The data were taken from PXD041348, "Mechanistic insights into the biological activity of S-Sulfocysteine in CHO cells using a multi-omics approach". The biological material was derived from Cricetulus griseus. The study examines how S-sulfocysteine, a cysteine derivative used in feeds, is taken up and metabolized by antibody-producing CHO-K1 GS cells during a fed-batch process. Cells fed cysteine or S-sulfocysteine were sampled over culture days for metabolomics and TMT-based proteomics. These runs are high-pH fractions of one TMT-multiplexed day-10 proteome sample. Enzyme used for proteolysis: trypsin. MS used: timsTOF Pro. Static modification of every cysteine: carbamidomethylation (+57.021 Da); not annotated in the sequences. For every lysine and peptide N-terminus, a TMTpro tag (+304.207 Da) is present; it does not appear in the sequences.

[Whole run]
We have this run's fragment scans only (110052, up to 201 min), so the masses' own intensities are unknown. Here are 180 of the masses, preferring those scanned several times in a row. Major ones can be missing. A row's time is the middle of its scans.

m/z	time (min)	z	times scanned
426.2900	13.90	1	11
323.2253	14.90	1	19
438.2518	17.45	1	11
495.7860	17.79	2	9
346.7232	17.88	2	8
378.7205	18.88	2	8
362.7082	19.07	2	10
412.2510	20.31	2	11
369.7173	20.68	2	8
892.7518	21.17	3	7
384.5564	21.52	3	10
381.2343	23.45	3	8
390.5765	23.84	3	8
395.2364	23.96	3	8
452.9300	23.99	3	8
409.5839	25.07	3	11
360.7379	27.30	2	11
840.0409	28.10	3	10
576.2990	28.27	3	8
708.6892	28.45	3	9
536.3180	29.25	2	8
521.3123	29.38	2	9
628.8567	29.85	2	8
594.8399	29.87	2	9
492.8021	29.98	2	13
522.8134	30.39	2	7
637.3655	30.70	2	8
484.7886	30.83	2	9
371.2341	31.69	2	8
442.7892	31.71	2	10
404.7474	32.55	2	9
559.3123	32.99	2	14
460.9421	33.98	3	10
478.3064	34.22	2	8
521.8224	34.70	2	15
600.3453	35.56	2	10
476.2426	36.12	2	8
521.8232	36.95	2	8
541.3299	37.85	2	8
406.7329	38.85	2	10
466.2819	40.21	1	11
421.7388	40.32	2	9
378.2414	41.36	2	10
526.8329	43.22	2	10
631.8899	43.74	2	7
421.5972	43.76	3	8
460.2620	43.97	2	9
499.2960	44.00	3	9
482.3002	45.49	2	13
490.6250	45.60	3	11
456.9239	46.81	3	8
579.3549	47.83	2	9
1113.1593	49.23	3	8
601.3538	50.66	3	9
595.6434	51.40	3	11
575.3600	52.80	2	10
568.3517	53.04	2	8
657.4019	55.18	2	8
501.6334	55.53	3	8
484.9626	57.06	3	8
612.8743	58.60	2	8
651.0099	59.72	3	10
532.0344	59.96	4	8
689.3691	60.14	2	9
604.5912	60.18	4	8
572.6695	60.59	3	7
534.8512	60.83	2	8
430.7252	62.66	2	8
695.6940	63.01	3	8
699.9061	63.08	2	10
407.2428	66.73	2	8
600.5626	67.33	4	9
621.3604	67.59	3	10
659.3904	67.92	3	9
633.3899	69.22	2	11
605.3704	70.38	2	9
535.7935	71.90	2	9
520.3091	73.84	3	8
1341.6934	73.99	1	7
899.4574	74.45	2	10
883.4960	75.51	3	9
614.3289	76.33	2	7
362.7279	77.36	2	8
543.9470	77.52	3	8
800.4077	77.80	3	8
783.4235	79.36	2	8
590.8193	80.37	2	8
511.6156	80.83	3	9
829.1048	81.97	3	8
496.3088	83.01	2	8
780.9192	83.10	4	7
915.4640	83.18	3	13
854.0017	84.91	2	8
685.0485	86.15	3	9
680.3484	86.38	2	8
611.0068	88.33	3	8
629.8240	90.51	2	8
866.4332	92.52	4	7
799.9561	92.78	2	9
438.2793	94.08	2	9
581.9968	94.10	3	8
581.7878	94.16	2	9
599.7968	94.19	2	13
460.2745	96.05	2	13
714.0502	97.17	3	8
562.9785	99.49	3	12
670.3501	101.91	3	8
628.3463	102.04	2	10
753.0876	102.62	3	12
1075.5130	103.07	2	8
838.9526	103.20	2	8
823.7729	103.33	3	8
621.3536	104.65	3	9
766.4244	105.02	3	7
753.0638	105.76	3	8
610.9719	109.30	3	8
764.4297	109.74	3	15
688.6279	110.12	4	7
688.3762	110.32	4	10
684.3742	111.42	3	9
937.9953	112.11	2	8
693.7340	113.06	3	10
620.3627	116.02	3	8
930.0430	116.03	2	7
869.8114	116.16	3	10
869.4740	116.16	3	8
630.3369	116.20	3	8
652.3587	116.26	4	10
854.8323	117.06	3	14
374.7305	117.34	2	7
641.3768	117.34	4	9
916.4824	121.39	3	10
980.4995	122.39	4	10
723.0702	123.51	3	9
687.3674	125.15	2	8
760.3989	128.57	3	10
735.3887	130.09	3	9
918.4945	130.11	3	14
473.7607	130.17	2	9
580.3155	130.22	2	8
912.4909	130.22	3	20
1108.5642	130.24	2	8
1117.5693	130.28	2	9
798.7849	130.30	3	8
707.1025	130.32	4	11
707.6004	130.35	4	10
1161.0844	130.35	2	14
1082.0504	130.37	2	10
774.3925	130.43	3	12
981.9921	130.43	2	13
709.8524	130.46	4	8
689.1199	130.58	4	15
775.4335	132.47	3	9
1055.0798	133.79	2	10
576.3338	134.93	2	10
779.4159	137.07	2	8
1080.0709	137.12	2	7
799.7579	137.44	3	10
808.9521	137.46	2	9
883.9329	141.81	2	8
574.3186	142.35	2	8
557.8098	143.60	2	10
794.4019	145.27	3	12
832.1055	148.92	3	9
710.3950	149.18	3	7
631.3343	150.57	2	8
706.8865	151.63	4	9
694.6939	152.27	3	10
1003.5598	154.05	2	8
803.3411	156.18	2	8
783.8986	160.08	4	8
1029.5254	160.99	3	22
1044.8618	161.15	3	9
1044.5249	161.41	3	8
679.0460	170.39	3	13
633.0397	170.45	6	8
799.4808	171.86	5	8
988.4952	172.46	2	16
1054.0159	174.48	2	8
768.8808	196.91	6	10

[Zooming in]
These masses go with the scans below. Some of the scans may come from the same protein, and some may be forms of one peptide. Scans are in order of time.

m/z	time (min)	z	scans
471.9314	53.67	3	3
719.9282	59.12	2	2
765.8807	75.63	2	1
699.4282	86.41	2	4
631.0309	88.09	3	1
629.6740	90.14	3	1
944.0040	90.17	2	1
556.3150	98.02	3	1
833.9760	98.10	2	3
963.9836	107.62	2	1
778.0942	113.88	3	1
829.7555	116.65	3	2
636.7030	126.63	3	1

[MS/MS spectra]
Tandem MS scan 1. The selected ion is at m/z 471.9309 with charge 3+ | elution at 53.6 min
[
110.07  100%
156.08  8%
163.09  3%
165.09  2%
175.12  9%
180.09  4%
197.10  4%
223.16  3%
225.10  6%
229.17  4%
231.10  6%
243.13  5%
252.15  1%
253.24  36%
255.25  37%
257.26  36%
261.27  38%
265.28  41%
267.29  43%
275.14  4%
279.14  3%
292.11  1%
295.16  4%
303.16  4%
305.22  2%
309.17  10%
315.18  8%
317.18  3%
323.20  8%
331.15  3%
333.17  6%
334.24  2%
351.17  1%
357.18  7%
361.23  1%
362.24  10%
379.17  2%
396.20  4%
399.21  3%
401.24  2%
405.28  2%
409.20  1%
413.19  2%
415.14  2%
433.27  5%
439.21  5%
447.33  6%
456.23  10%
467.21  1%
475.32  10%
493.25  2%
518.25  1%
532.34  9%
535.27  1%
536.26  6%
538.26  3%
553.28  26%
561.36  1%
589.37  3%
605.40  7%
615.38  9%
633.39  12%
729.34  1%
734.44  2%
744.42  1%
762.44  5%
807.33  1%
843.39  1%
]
Peak annotations:
175.12,y1 +R
399.21,y3 +SH
456.23,y4 +G
553.28,y5 +P
362.24,b1 +G
475.32,b2 +L
532.34,b3 +G
633.39,b4 +T
762.44,b5 +E
295.16,y2-NH3
439.21,y4-NH3
535.27,y5-H2O
536.26,y5-NH3
615.38,b4-H2O
744.42,b5-H2O
334.24,a1
447.33,a2
605.40,a4
734.44,a5
379.17,internal-PGSH
110.07,immonium H
305.22,intact tag
Candidate sequences:
#1 GLGTEVPGSHR	0.99
Protein: Transmembrane protein 205 (I79_005856, G3H6A2)

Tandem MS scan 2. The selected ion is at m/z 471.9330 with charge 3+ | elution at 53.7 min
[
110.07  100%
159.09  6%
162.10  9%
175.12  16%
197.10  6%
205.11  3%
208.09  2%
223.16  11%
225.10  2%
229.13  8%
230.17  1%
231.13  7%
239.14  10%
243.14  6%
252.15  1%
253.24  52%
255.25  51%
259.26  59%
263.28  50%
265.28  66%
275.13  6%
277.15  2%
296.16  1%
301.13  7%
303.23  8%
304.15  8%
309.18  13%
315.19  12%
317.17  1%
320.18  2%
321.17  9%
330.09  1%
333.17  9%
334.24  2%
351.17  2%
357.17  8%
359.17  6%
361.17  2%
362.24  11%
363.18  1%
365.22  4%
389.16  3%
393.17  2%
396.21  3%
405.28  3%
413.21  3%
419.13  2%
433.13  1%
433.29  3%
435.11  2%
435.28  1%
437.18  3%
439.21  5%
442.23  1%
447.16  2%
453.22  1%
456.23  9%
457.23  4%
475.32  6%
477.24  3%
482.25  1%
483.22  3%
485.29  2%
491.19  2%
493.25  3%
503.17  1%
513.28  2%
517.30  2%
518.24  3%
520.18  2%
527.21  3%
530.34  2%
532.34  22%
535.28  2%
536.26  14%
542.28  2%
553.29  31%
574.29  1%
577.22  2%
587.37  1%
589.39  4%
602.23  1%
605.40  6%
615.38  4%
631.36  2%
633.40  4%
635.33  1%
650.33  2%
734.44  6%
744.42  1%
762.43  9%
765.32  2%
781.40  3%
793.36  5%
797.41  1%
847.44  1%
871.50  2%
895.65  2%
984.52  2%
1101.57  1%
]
The same precursor as scan 1 and at about the same time. Shared peaks include scan 1's b1, b2, b3, b4, b5, y1, y4 and y5.
Peak annotations:
175.12,y1 +R
456.23,y4 +GSH
553.29,y5 +P
277.15,y5^2+
781.40,y7 +EV
362.24,b1 +G
475.32,b2 +L
532.34,b3 +G
633.40,b4 +T
762.43,b5 +E
439.21,y4-NH3
535.28,y5-H2O
536.26,y5-NH3
635.33,y6-NH3
615.38,b4-H2O
744.42,b5-H2O
334.24,a1
605.40,a4
734.44,a5
110.07,immonium H
Candidate sequences:
#1 GLGTEVPGSHR	0.99
Protein: Transmembrane protein 205 (I79_005856, G3H6A2)

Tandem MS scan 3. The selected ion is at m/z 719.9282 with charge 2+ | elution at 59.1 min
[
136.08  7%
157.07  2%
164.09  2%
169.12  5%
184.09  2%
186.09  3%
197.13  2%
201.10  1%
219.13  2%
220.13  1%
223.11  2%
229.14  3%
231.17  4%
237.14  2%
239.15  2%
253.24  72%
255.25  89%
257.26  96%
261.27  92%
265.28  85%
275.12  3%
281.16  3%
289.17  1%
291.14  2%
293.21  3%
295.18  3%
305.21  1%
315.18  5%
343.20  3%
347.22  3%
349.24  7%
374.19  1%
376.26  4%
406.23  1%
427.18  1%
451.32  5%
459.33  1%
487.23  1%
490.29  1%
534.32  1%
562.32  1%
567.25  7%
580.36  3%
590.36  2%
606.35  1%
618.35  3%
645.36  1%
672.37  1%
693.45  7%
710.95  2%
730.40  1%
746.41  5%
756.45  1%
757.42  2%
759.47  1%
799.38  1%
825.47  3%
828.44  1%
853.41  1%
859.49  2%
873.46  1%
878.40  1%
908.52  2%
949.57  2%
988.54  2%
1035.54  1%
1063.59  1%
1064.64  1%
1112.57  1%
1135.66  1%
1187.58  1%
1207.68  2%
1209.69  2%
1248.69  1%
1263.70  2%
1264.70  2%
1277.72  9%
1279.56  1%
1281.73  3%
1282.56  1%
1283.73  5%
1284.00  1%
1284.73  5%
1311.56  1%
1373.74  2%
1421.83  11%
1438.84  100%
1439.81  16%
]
Peak annotations:
451.32,y1 +K
580.36,y2 +E
693.45,y3 +L
949.57,y5 +QQ
1063.59,y6 +N
376.26,b1 +A
490.29,b2 +N
618.35,b3 +Q
746.41,b4 +Q
859.49,b5 +L
988.54,b6 +E
590.36,a3
1438.84,prec
305.21,intact tag
Candidate sequences:
#1 ANQQLEK	0.90
Protein: IQ motif containing GTPase activating protein 2 (Iqgap2, A0A8C2MQW5)
Apparently also in the isolation window: GEAPVDYDGGR, charge 2, m/z 720.36; its peaks: b3 562.32, y5 567.25, b6 873.46, y8 878.40

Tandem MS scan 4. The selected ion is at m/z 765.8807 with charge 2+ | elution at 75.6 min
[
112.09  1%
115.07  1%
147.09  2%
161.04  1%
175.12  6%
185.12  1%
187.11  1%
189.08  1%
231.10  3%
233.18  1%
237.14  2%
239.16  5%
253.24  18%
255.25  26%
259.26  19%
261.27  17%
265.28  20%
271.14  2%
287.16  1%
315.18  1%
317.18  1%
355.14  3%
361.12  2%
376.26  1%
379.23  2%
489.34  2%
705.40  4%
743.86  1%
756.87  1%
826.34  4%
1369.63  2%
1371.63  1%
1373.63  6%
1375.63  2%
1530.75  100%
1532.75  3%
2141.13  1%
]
Peak annotations:
175.12,y1 +R
826.34,y6
376.26,b1 +A
489.34,b2 +L
705.40,b4 +TD
756.87,prec-H2O^2+
Candidate sequences:
#1 ALTDCQSEFR	0.90
Protein: Glutathione S-transferase omega (Gsto1, A0A9J7FQF3)

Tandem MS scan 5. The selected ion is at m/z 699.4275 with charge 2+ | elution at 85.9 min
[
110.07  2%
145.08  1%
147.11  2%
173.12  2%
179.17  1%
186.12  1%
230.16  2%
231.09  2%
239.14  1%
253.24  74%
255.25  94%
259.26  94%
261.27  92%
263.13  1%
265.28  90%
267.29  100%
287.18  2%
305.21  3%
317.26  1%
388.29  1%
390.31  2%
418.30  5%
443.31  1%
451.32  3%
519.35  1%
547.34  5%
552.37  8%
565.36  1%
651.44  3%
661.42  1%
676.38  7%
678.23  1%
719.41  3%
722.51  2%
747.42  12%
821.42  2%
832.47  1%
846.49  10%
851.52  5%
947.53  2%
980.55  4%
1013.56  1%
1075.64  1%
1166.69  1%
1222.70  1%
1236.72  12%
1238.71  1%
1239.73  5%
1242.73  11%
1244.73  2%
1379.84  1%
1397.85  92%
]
Peak annotations:
451.32,y1 +K
552.37,y2 +T
651.44,y3 +V
851.52,y5 +EA
980.55,y6 +E
418.30,b1 +L
547.34,b2 +E
676.38,b3 +E
747.42,b4 +A
846.49,b5 +V
947.53,b6 +T
390.31,a1
519.35,a2
1397.85,prec
305.21,intact tag
Candidate sequences:
#1 LEEAVTK	0.90
Protein: a variant or close relative of Glutathione S-transferase omega (Gsto1, A0A9J7FQF3)

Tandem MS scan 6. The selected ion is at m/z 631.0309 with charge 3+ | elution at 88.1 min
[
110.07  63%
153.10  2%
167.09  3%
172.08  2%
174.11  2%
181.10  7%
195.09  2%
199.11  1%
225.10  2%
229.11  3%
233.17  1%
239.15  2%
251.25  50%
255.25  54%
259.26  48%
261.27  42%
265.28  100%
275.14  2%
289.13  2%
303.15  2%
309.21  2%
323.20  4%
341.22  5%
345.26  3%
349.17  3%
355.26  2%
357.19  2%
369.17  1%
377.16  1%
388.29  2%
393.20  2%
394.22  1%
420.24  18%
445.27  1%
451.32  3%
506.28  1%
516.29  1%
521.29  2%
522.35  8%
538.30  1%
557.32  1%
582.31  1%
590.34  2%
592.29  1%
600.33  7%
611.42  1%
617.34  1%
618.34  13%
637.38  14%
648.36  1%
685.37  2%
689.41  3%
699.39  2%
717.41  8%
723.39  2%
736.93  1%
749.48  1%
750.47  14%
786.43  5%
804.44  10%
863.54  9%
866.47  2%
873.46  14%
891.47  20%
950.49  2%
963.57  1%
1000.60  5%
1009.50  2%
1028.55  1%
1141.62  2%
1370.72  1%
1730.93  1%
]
Peak annotations:
451.32,y1 +K
522.35,y2 +A
637.38,y3 +D
750.47,y4 +I
863.54,y5 +L
1000.60,y6 +H
420.24,b1 +D
618.34,b3 +PT
717.41,b4 +V
804.44,b5 +S
891.47,b6 +S
1141.62,b8 +HL
685.37,b10^2+ +ID
600.33,b3-H2O
699.39,b4-H2O
786.43,b5-H2O
873.46,b6-H2O
590.34,a3
689.41,a4
110.07,immonium H
Candidate sequences:
#1 DPTVSSHLIDAK	0.99
Protein: Glutathione S-transferase omega (Gsto1, A0A9J7FQF3)

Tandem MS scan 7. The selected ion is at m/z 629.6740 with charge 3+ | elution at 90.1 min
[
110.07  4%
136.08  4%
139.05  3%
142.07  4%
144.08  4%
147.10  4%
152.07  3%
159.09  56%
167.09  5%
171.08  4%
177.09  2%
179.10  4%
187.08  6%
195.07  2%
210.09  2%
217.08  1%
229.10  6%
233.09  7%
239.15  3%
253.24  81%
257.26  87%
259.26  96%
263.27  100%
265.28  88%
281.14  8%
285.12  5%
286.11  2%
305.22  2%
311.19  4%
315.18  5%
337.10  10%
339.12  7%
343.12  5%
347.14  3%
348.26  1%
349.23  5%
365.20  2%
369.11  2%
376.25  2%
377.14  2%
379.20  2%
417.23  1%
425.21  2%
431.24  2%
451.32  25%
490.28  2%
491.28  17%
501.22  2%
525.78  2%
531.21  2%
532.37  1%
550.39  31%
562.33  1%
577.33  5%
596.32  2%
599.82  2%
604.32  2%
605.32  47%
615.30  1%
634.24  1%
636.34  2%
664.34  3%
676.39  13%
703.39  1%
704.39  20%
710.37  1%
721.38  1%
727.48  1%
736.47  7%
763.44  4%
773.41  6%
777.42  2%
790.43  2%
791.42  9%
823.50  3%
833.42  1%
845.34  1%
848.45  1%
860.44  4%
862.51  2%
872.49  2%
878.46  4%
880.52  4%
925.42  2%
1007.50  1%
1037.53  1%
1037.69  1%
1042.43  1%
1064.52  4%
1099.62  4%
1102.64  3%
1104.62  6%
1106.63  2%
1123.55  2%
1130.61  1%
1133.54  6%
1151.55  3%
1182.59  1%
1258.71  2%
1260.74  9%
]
Peak annotations:
451.32,y1 +K
550.39,y2 +V
736.47,y3 +W
823.50,y4 +S
880.52,y5 +G
376.25,b1 +A
491.28,b2 +D
605.32,b3 +N
704.39,b4 +V
791.42,b5 +S
878.46,b6 +S
1007.50,b7 +E
1064.52,b8 +G
1151.55,b9 +S
862.51,y5-H2O
773.41,b5-H2O
860.44,b6-H2O
1133.54,b9-H2O
348.26,a1
577.33,a3
676.39,a4
159.09,immonium W
Candidate sequences:
#1 ADNVSSEGSWVK	0.99
Protein: IQ motif containing GTPase activating protein 2 (Iqgap2, A0A8C2MQW5)

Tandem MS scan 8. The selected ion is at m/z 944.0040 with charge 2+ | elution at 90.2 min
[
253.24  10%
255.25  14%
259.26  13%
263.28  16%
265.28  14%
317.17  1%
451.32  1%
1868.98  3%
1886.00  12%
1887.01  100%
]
Peak annotations:
451.32,y1 +K
1887.01,prec
Candidate sequences:
#1 ADNVSSEGSWVK	0.60
#2 other	0.40
Protein: IQ motif containing GTPase activating protein 2 (Iqgap2, A0A8C2MQW5), if the peptide is right

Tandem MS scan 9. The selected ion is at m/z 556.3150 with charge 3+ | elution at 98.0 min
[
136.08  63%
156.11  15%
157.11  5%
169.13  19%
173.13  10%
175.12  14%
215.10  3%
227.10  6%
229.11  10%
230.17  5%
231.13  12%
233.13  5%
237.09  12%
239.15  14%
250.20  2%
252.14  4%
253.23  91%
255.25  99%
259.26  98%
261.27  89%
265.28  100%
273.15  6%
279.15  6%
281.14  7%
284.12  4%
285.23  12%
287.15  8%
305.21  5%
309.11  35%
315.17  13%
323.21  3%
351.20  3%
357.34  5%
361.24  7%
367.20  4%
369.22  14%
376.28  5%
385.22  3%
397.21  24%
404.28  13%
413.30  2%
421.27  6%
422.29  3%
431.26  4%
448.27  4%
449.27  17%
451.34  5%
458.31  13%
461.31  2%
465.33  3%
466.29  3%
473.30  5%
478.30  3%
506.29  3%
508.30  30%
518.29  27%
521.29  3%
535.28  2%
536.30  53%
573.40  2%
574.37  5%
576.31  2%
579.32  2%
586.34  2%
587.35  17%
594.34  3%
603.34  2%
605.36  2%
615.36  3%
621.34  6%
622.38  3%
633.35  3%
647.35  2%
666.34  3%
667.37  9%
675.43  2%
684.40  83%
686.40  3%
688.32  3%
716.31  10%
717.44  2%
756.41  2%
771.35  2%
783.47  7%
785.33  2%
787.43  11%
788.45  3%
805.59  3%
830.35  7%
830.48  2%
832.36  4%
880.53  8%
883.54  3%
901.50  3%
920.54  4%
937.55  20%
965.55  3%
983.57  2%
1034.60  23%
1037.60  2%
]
Peak annotations:
175.12,y1 +R
458.31,y4 +GLI
587.35,y5 +E
684.40,y6 +P
783.47,y7 +V
880.53,y8 +P
937.55,y9 +G
1034.60,y10 +P
449.27,b2 +GS
536.30,b3 +S
633.35,b4 +P
787.43,b6 +PG
157.11,y1-H2O
667.37,y6-NH3
518.29,b3-H2O
421.27,a2
508.30,a3
284.12,internal-PEG
351.20,internal-PGPV
397.21,internal-PEGL
Candidate sequences:
#1 GSSPPGPVPEGLIR	0.90
Protein: Glutathione S-transferase omega (Gsto1, A0A9J7FQF3)

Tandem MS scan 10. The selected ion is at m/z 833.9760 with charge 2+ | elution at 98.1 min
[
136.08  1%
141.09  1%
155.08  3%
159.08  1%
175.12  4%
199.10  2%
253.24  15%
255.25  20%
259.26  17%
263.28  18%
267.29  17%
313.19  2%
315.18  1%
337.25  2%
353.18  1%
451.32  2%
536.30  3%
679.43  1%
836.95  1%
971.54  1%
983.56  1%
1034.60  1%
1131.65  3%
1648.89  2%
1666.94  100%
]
Same neutral mass as scan 9, at another charge and at about the same time. Shared peaks include scan 9's b3, y1 and y10.
Peak annotations:
175.12,y1 +R
1034.60,y10
1131.65,y11 +P
536.30,b3 +GSS
983.56,b8
1666.94,prec
Candidate sequences:
#1 GSSPPGPVPEGLIR	0.90
Protein: Glutathione S-transferase omega (Gsto1, A0A9J7FQF3)

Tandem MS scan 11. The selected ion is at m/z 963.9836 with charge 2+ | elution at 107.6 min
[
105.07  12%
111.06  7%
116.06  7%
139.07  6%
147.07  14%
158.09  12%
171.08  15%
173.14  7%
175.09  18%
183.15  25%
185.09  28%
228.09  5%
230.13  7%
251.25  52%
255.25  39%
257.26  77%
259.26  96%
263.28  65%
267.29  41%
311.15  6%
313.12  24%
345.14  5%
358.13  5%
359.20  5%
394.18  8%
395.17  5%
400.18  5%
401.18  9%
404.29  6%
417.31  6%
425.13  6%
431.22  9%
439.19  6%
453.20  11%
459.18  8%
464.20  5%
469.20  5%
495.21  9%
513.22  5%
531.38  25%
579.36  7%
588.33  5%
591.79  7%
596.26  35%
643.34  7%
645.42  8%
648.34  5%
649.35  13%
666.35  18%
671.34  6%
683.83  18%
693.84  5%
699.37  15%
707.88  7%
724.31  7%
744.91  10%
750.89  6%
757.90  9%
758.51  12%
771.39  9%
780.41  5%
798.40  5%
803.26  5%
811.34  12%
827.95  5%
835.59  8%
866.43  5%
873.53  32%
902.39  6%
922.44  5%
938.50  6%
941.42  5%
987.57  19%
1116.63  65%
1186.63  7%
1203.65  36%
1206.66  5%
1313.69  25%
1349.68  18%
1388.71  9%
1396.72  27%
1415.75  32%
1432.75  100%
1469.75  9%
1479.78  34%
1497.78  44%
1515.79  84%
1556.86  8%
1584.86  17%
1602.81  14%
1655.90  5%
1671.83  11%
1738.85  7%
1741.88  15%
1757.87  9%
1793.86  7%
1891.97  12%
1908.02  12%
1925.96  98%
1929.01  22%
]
Peak annotations:
495.21,y5
596.26,y6 +T
724.31,y7 +Q
811.34,y8 +S
531.38,b2 +II
645.42,b3 +N
758.51,b4 +L
873.53,b5 +D
987.57,b6 +N
1116.63,b7 +E
1203.65,b8 +S
1432.75,b10 +QT
1186.63,b8-NH3
1313.69,b9-H2O
1415.75,b10-NH3
1515.79,b11-H2O
1602.81,b12-H2O
459.18,internal-NESQ
Candidate sequences:
#1 IINLDNESQTTSSSN	0.99
Protein: WD repeat-containing protein 48 (H671_4g11824, A0A061I8X4)

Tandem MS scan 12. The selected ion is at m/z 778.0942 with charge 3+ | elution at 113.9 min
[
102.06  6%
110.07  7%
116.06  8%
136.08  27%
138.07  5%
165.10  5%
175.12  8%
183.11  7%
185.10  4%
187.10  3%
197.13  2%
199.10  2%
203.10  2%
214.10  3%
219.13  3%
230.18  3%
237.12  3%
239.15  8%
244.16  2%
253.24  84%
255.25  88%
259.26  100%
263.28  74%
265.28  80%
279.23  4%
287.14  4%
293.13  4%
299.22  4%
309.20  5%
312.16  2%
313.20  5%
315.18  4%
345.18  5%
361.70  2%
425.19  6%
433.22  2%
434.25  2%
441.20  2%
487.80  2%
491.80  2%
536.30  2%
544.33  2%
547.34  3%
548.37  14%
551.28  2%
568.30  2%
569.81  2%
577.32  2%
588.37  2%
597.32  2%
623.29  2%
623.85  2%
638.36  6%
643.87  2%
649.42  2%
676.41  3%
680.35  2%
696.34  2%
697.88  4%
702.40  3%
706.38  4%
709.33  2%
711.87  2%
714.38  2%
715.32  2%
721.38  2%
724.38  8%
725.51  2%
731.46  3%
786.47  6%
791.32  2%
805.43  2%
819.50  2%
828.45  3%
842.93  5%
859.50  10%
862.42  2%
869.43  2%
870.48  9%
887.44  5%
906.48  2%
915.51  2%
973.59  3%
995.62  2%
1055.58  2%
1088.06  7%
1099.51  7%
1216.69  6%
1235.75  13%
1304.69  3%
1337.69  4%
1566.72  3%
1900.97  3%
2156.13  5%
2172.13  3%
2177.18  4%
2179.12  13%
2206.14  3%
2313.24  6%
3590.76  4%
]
Peak annotations:
548.37,y2 +PK
649.42,y3 +T
680.35,y9^2+
547.34,b2 +LE
731.46,b4 +AL
973.59,b6 +EL
110.07,immonium H
Candidate sequences:
#1 LEALELNECVAHTPK	0.90
Protein: Glutathione S-transferase omega (Gsto1, A0A9J7FQF3)

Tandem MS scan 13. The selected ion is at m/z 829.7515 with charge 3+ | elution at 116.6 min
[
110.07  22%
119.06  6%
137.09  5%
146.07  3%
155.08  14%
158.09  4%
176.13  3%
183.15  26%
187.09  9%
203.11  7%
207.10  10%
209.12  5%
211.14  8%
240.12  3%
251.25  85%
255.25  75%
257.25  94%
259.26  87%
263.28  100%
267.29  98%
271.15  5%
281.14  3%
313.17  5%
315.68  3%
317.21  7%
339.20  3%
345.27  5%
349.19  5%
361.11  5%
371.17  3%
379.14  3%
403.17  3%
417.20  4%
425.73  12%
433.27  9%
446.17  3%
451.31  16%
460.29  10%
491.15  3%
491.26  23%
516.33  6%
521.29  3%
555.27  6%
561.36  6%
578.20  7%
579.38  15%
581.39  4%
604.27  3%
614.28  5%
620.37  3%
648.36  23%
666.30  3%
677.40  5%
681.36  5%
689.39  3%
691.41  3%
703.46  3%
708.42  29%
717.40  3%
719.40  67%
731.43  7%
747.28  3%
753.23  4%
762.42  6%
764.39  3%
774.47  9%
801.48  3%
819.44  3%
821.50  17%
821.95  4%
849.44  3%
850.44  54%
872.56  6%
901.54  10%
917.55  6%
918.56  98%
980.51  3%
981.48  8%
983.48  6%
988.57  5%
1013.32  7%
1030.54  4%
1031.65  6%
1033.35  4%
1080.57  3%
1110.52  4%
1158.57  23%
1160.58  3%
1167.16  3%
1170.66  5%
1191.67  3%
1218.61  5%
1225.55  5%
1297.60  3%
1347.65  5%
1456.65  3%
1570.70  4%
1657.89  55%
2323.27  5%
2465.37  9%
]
Peak annotations:
451.31,y1 +K
579.38,y2 +Q
708.42,y3 +E
821.50,y4 +L
918.56,y5 +P
1031.65,y6 +L
516.33,y6^2+
1191.67,y7 +C
433.27,b1 +Q
648.36,b3 +SQ
719.40,b4 +A
850.44,b5 +M
981.48,b6 +M
1110.52,b7 +E
1225.55,b8 +D
901.54,y5-NH3
620.37,a3
691.41,a4
Candidate sequences:
#1 QSQAMMEDACLPLEQK	0.99
Protein: IQ motif containing GTPase activating protein 2 (Iqgap2, A0A8C2MQW5)

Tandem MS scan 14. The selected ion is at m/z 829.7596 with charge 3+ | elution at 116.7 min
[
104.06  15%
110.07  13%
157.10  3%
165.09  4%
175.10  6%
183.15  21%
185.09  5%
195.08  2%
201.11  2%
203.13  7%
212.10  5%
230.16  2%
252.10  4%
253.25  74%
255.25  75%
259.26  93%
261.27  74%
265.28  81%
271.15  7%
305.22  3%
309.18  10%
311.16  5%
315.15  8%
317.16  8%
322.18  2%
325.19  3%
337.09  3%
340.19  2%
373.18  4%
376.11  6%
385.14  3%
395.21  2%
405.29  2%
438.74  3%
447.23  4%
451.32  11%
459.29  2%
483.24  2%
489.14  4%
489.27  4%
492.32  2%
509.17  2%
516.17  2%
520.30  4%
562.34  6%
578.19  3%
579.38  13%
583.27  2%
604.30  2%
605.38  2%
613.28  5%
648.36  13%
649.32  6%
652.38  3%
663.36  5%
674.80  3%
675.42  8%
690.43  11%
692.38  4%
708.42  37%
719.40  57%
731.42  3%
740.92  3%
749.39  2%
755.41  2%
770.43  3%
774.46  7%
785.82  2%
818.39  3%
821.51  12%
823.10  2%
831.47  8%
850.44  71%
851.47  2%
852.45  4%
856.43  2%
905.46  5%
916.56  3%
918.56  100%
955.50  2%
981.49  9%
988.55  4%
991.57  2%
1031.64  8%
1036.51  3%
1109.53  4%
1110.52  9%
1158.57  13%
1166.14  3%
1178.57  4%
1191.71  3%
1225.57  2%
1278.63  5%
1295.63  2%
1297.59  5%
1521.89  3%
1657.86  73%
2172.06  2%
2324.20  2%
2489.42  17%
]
The same precursor as scan 13 and at about the same time. The peaks in common include scan 13's b7, b8, y1, y2, y3, y4, y5 and y6.
Peak annotations:
451.32,y1 +K
579.38,y2 +Q
708.42,y3 +E
821.51,y4 +L
918.56,y5 +P
1031.64,y6 +L
520.30,b2 +QS
648.36,b3 +Q
719.40,b4 +A
850.44,b5 +M
981.49,b6 +M
1110.52,b7 +E
1225.57,b8 +D
562.34,y2-NH3
492.32,a2
340.19,internal-PLE
Candidate sequences:
#1 QSQAMMEDACLPLEQK	0.99
Protein: IQ motif containing GTPase activating protein 2 (Iqgap2, A0A8C2MQW5)

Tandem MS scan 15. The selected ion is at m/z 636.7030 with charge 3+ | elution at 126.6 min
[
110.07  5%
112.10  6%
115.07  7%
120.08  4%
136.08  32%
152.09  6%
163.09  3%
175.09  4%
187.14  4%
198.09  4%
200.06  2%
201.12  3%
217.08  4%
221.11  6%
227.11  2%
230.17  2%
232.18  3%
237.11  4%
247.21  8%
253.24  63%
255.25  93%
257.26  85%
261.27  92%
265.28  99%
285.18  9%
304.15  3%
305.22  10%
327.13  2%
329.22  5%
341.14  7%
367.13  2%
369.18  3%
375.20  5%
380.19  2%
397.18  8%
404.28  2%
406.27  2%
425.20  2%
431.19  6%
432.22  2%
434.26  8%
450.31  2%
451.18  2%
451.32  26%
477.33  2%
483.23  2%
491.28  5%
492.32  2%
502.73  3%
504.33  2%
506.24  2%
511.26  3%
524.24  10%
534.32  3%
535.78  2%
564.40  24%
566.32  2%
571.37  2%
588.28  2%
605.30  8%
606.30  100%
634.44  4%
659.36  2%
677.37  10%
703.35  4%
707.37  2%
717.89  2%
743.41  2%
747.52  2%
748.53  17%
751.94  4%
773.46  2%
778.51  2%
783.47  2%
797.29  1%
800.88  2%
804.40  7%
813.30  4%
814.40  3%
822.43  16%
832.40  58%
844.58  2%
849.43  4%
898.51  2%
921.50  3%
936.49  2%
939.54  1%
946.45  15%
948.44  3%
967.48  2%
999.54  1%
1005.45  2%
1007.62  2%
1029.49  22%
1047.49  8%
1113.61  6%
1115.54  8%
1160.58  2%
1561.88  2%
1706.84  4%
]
Peak annotations:
451.32,y1 +K
564.40,y2 +L
748.53,y4 +LA
434.26,b1 +E
491.28,b2 +G
606.30,b3 +D
832.40,b5 +PE
946.45,b6 +N
1047.49,b7 +T
1160.58,b8 +L
844.58,y5-NH3
814.40,b5-H2O
1029.49,b7-H2O
406.27,a1
Candidate sequences:
#1 EGDPENTLLALK	0.99
Protein: IQ motif containing GTPase activating protein 2 (Iqgap2, A0A8C2MQW5)

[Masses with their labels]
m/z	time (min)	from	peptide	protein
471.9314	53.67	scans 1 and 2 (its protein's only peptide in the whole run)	GLGTEVPGSHR	Transmembrane protein 205 (G3H6A2) (rests on one peptide)
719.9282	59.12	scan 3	ANQQLEK	Iqgap2
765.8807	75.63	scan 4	ALTDCQSEFR	Gsto1
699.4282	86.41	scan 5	LEEAVTK	a variant or close relative of Gsto1
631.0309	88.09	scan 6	DPTVSSHLIDAK	Gsto1
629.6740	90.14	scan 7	ADNVSSEGSWVK	Iqgap2
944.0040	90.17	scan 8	ADNVSSEGSWVK (uncertain)	Iqgap2, if the peptide is right
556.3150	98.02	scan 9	GSSPPGPVPEGLIR	Gsto1
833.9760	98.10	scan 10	GSSPPGPVPEGLIR	Gsto1
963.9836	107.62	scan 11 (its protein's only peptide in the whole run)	IINLDNESQTTSSSN	WD repeat-containing protein 48 (A0A061I8X4) (rests on one peptide)
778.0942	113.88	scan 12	LEALELNECVAHTPK	Gsto1
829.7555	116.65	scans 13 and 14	QSQAMMEDACLPLEQK	Iqgap2
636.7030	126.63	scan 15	EGDPENTLLALK	Iqgap2

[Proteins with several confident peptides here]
- Scans 3, 7, 13, 14 and 15: 4 peptides of IQ motif containing GTPase activating protein 2 (Iqgap2, A0A8C2MQW5). These scans cover residues 316-327, 591-602, 817-823 and 1355-1370 of its 1575 residues. Scan 8 may belong here too.
- Scans 4, 5, 6, 9, 10 and 12: 5 peptides of Glutathione S-transferase omega (Gsto1, A0A9J7FQF3) or of its close relatives.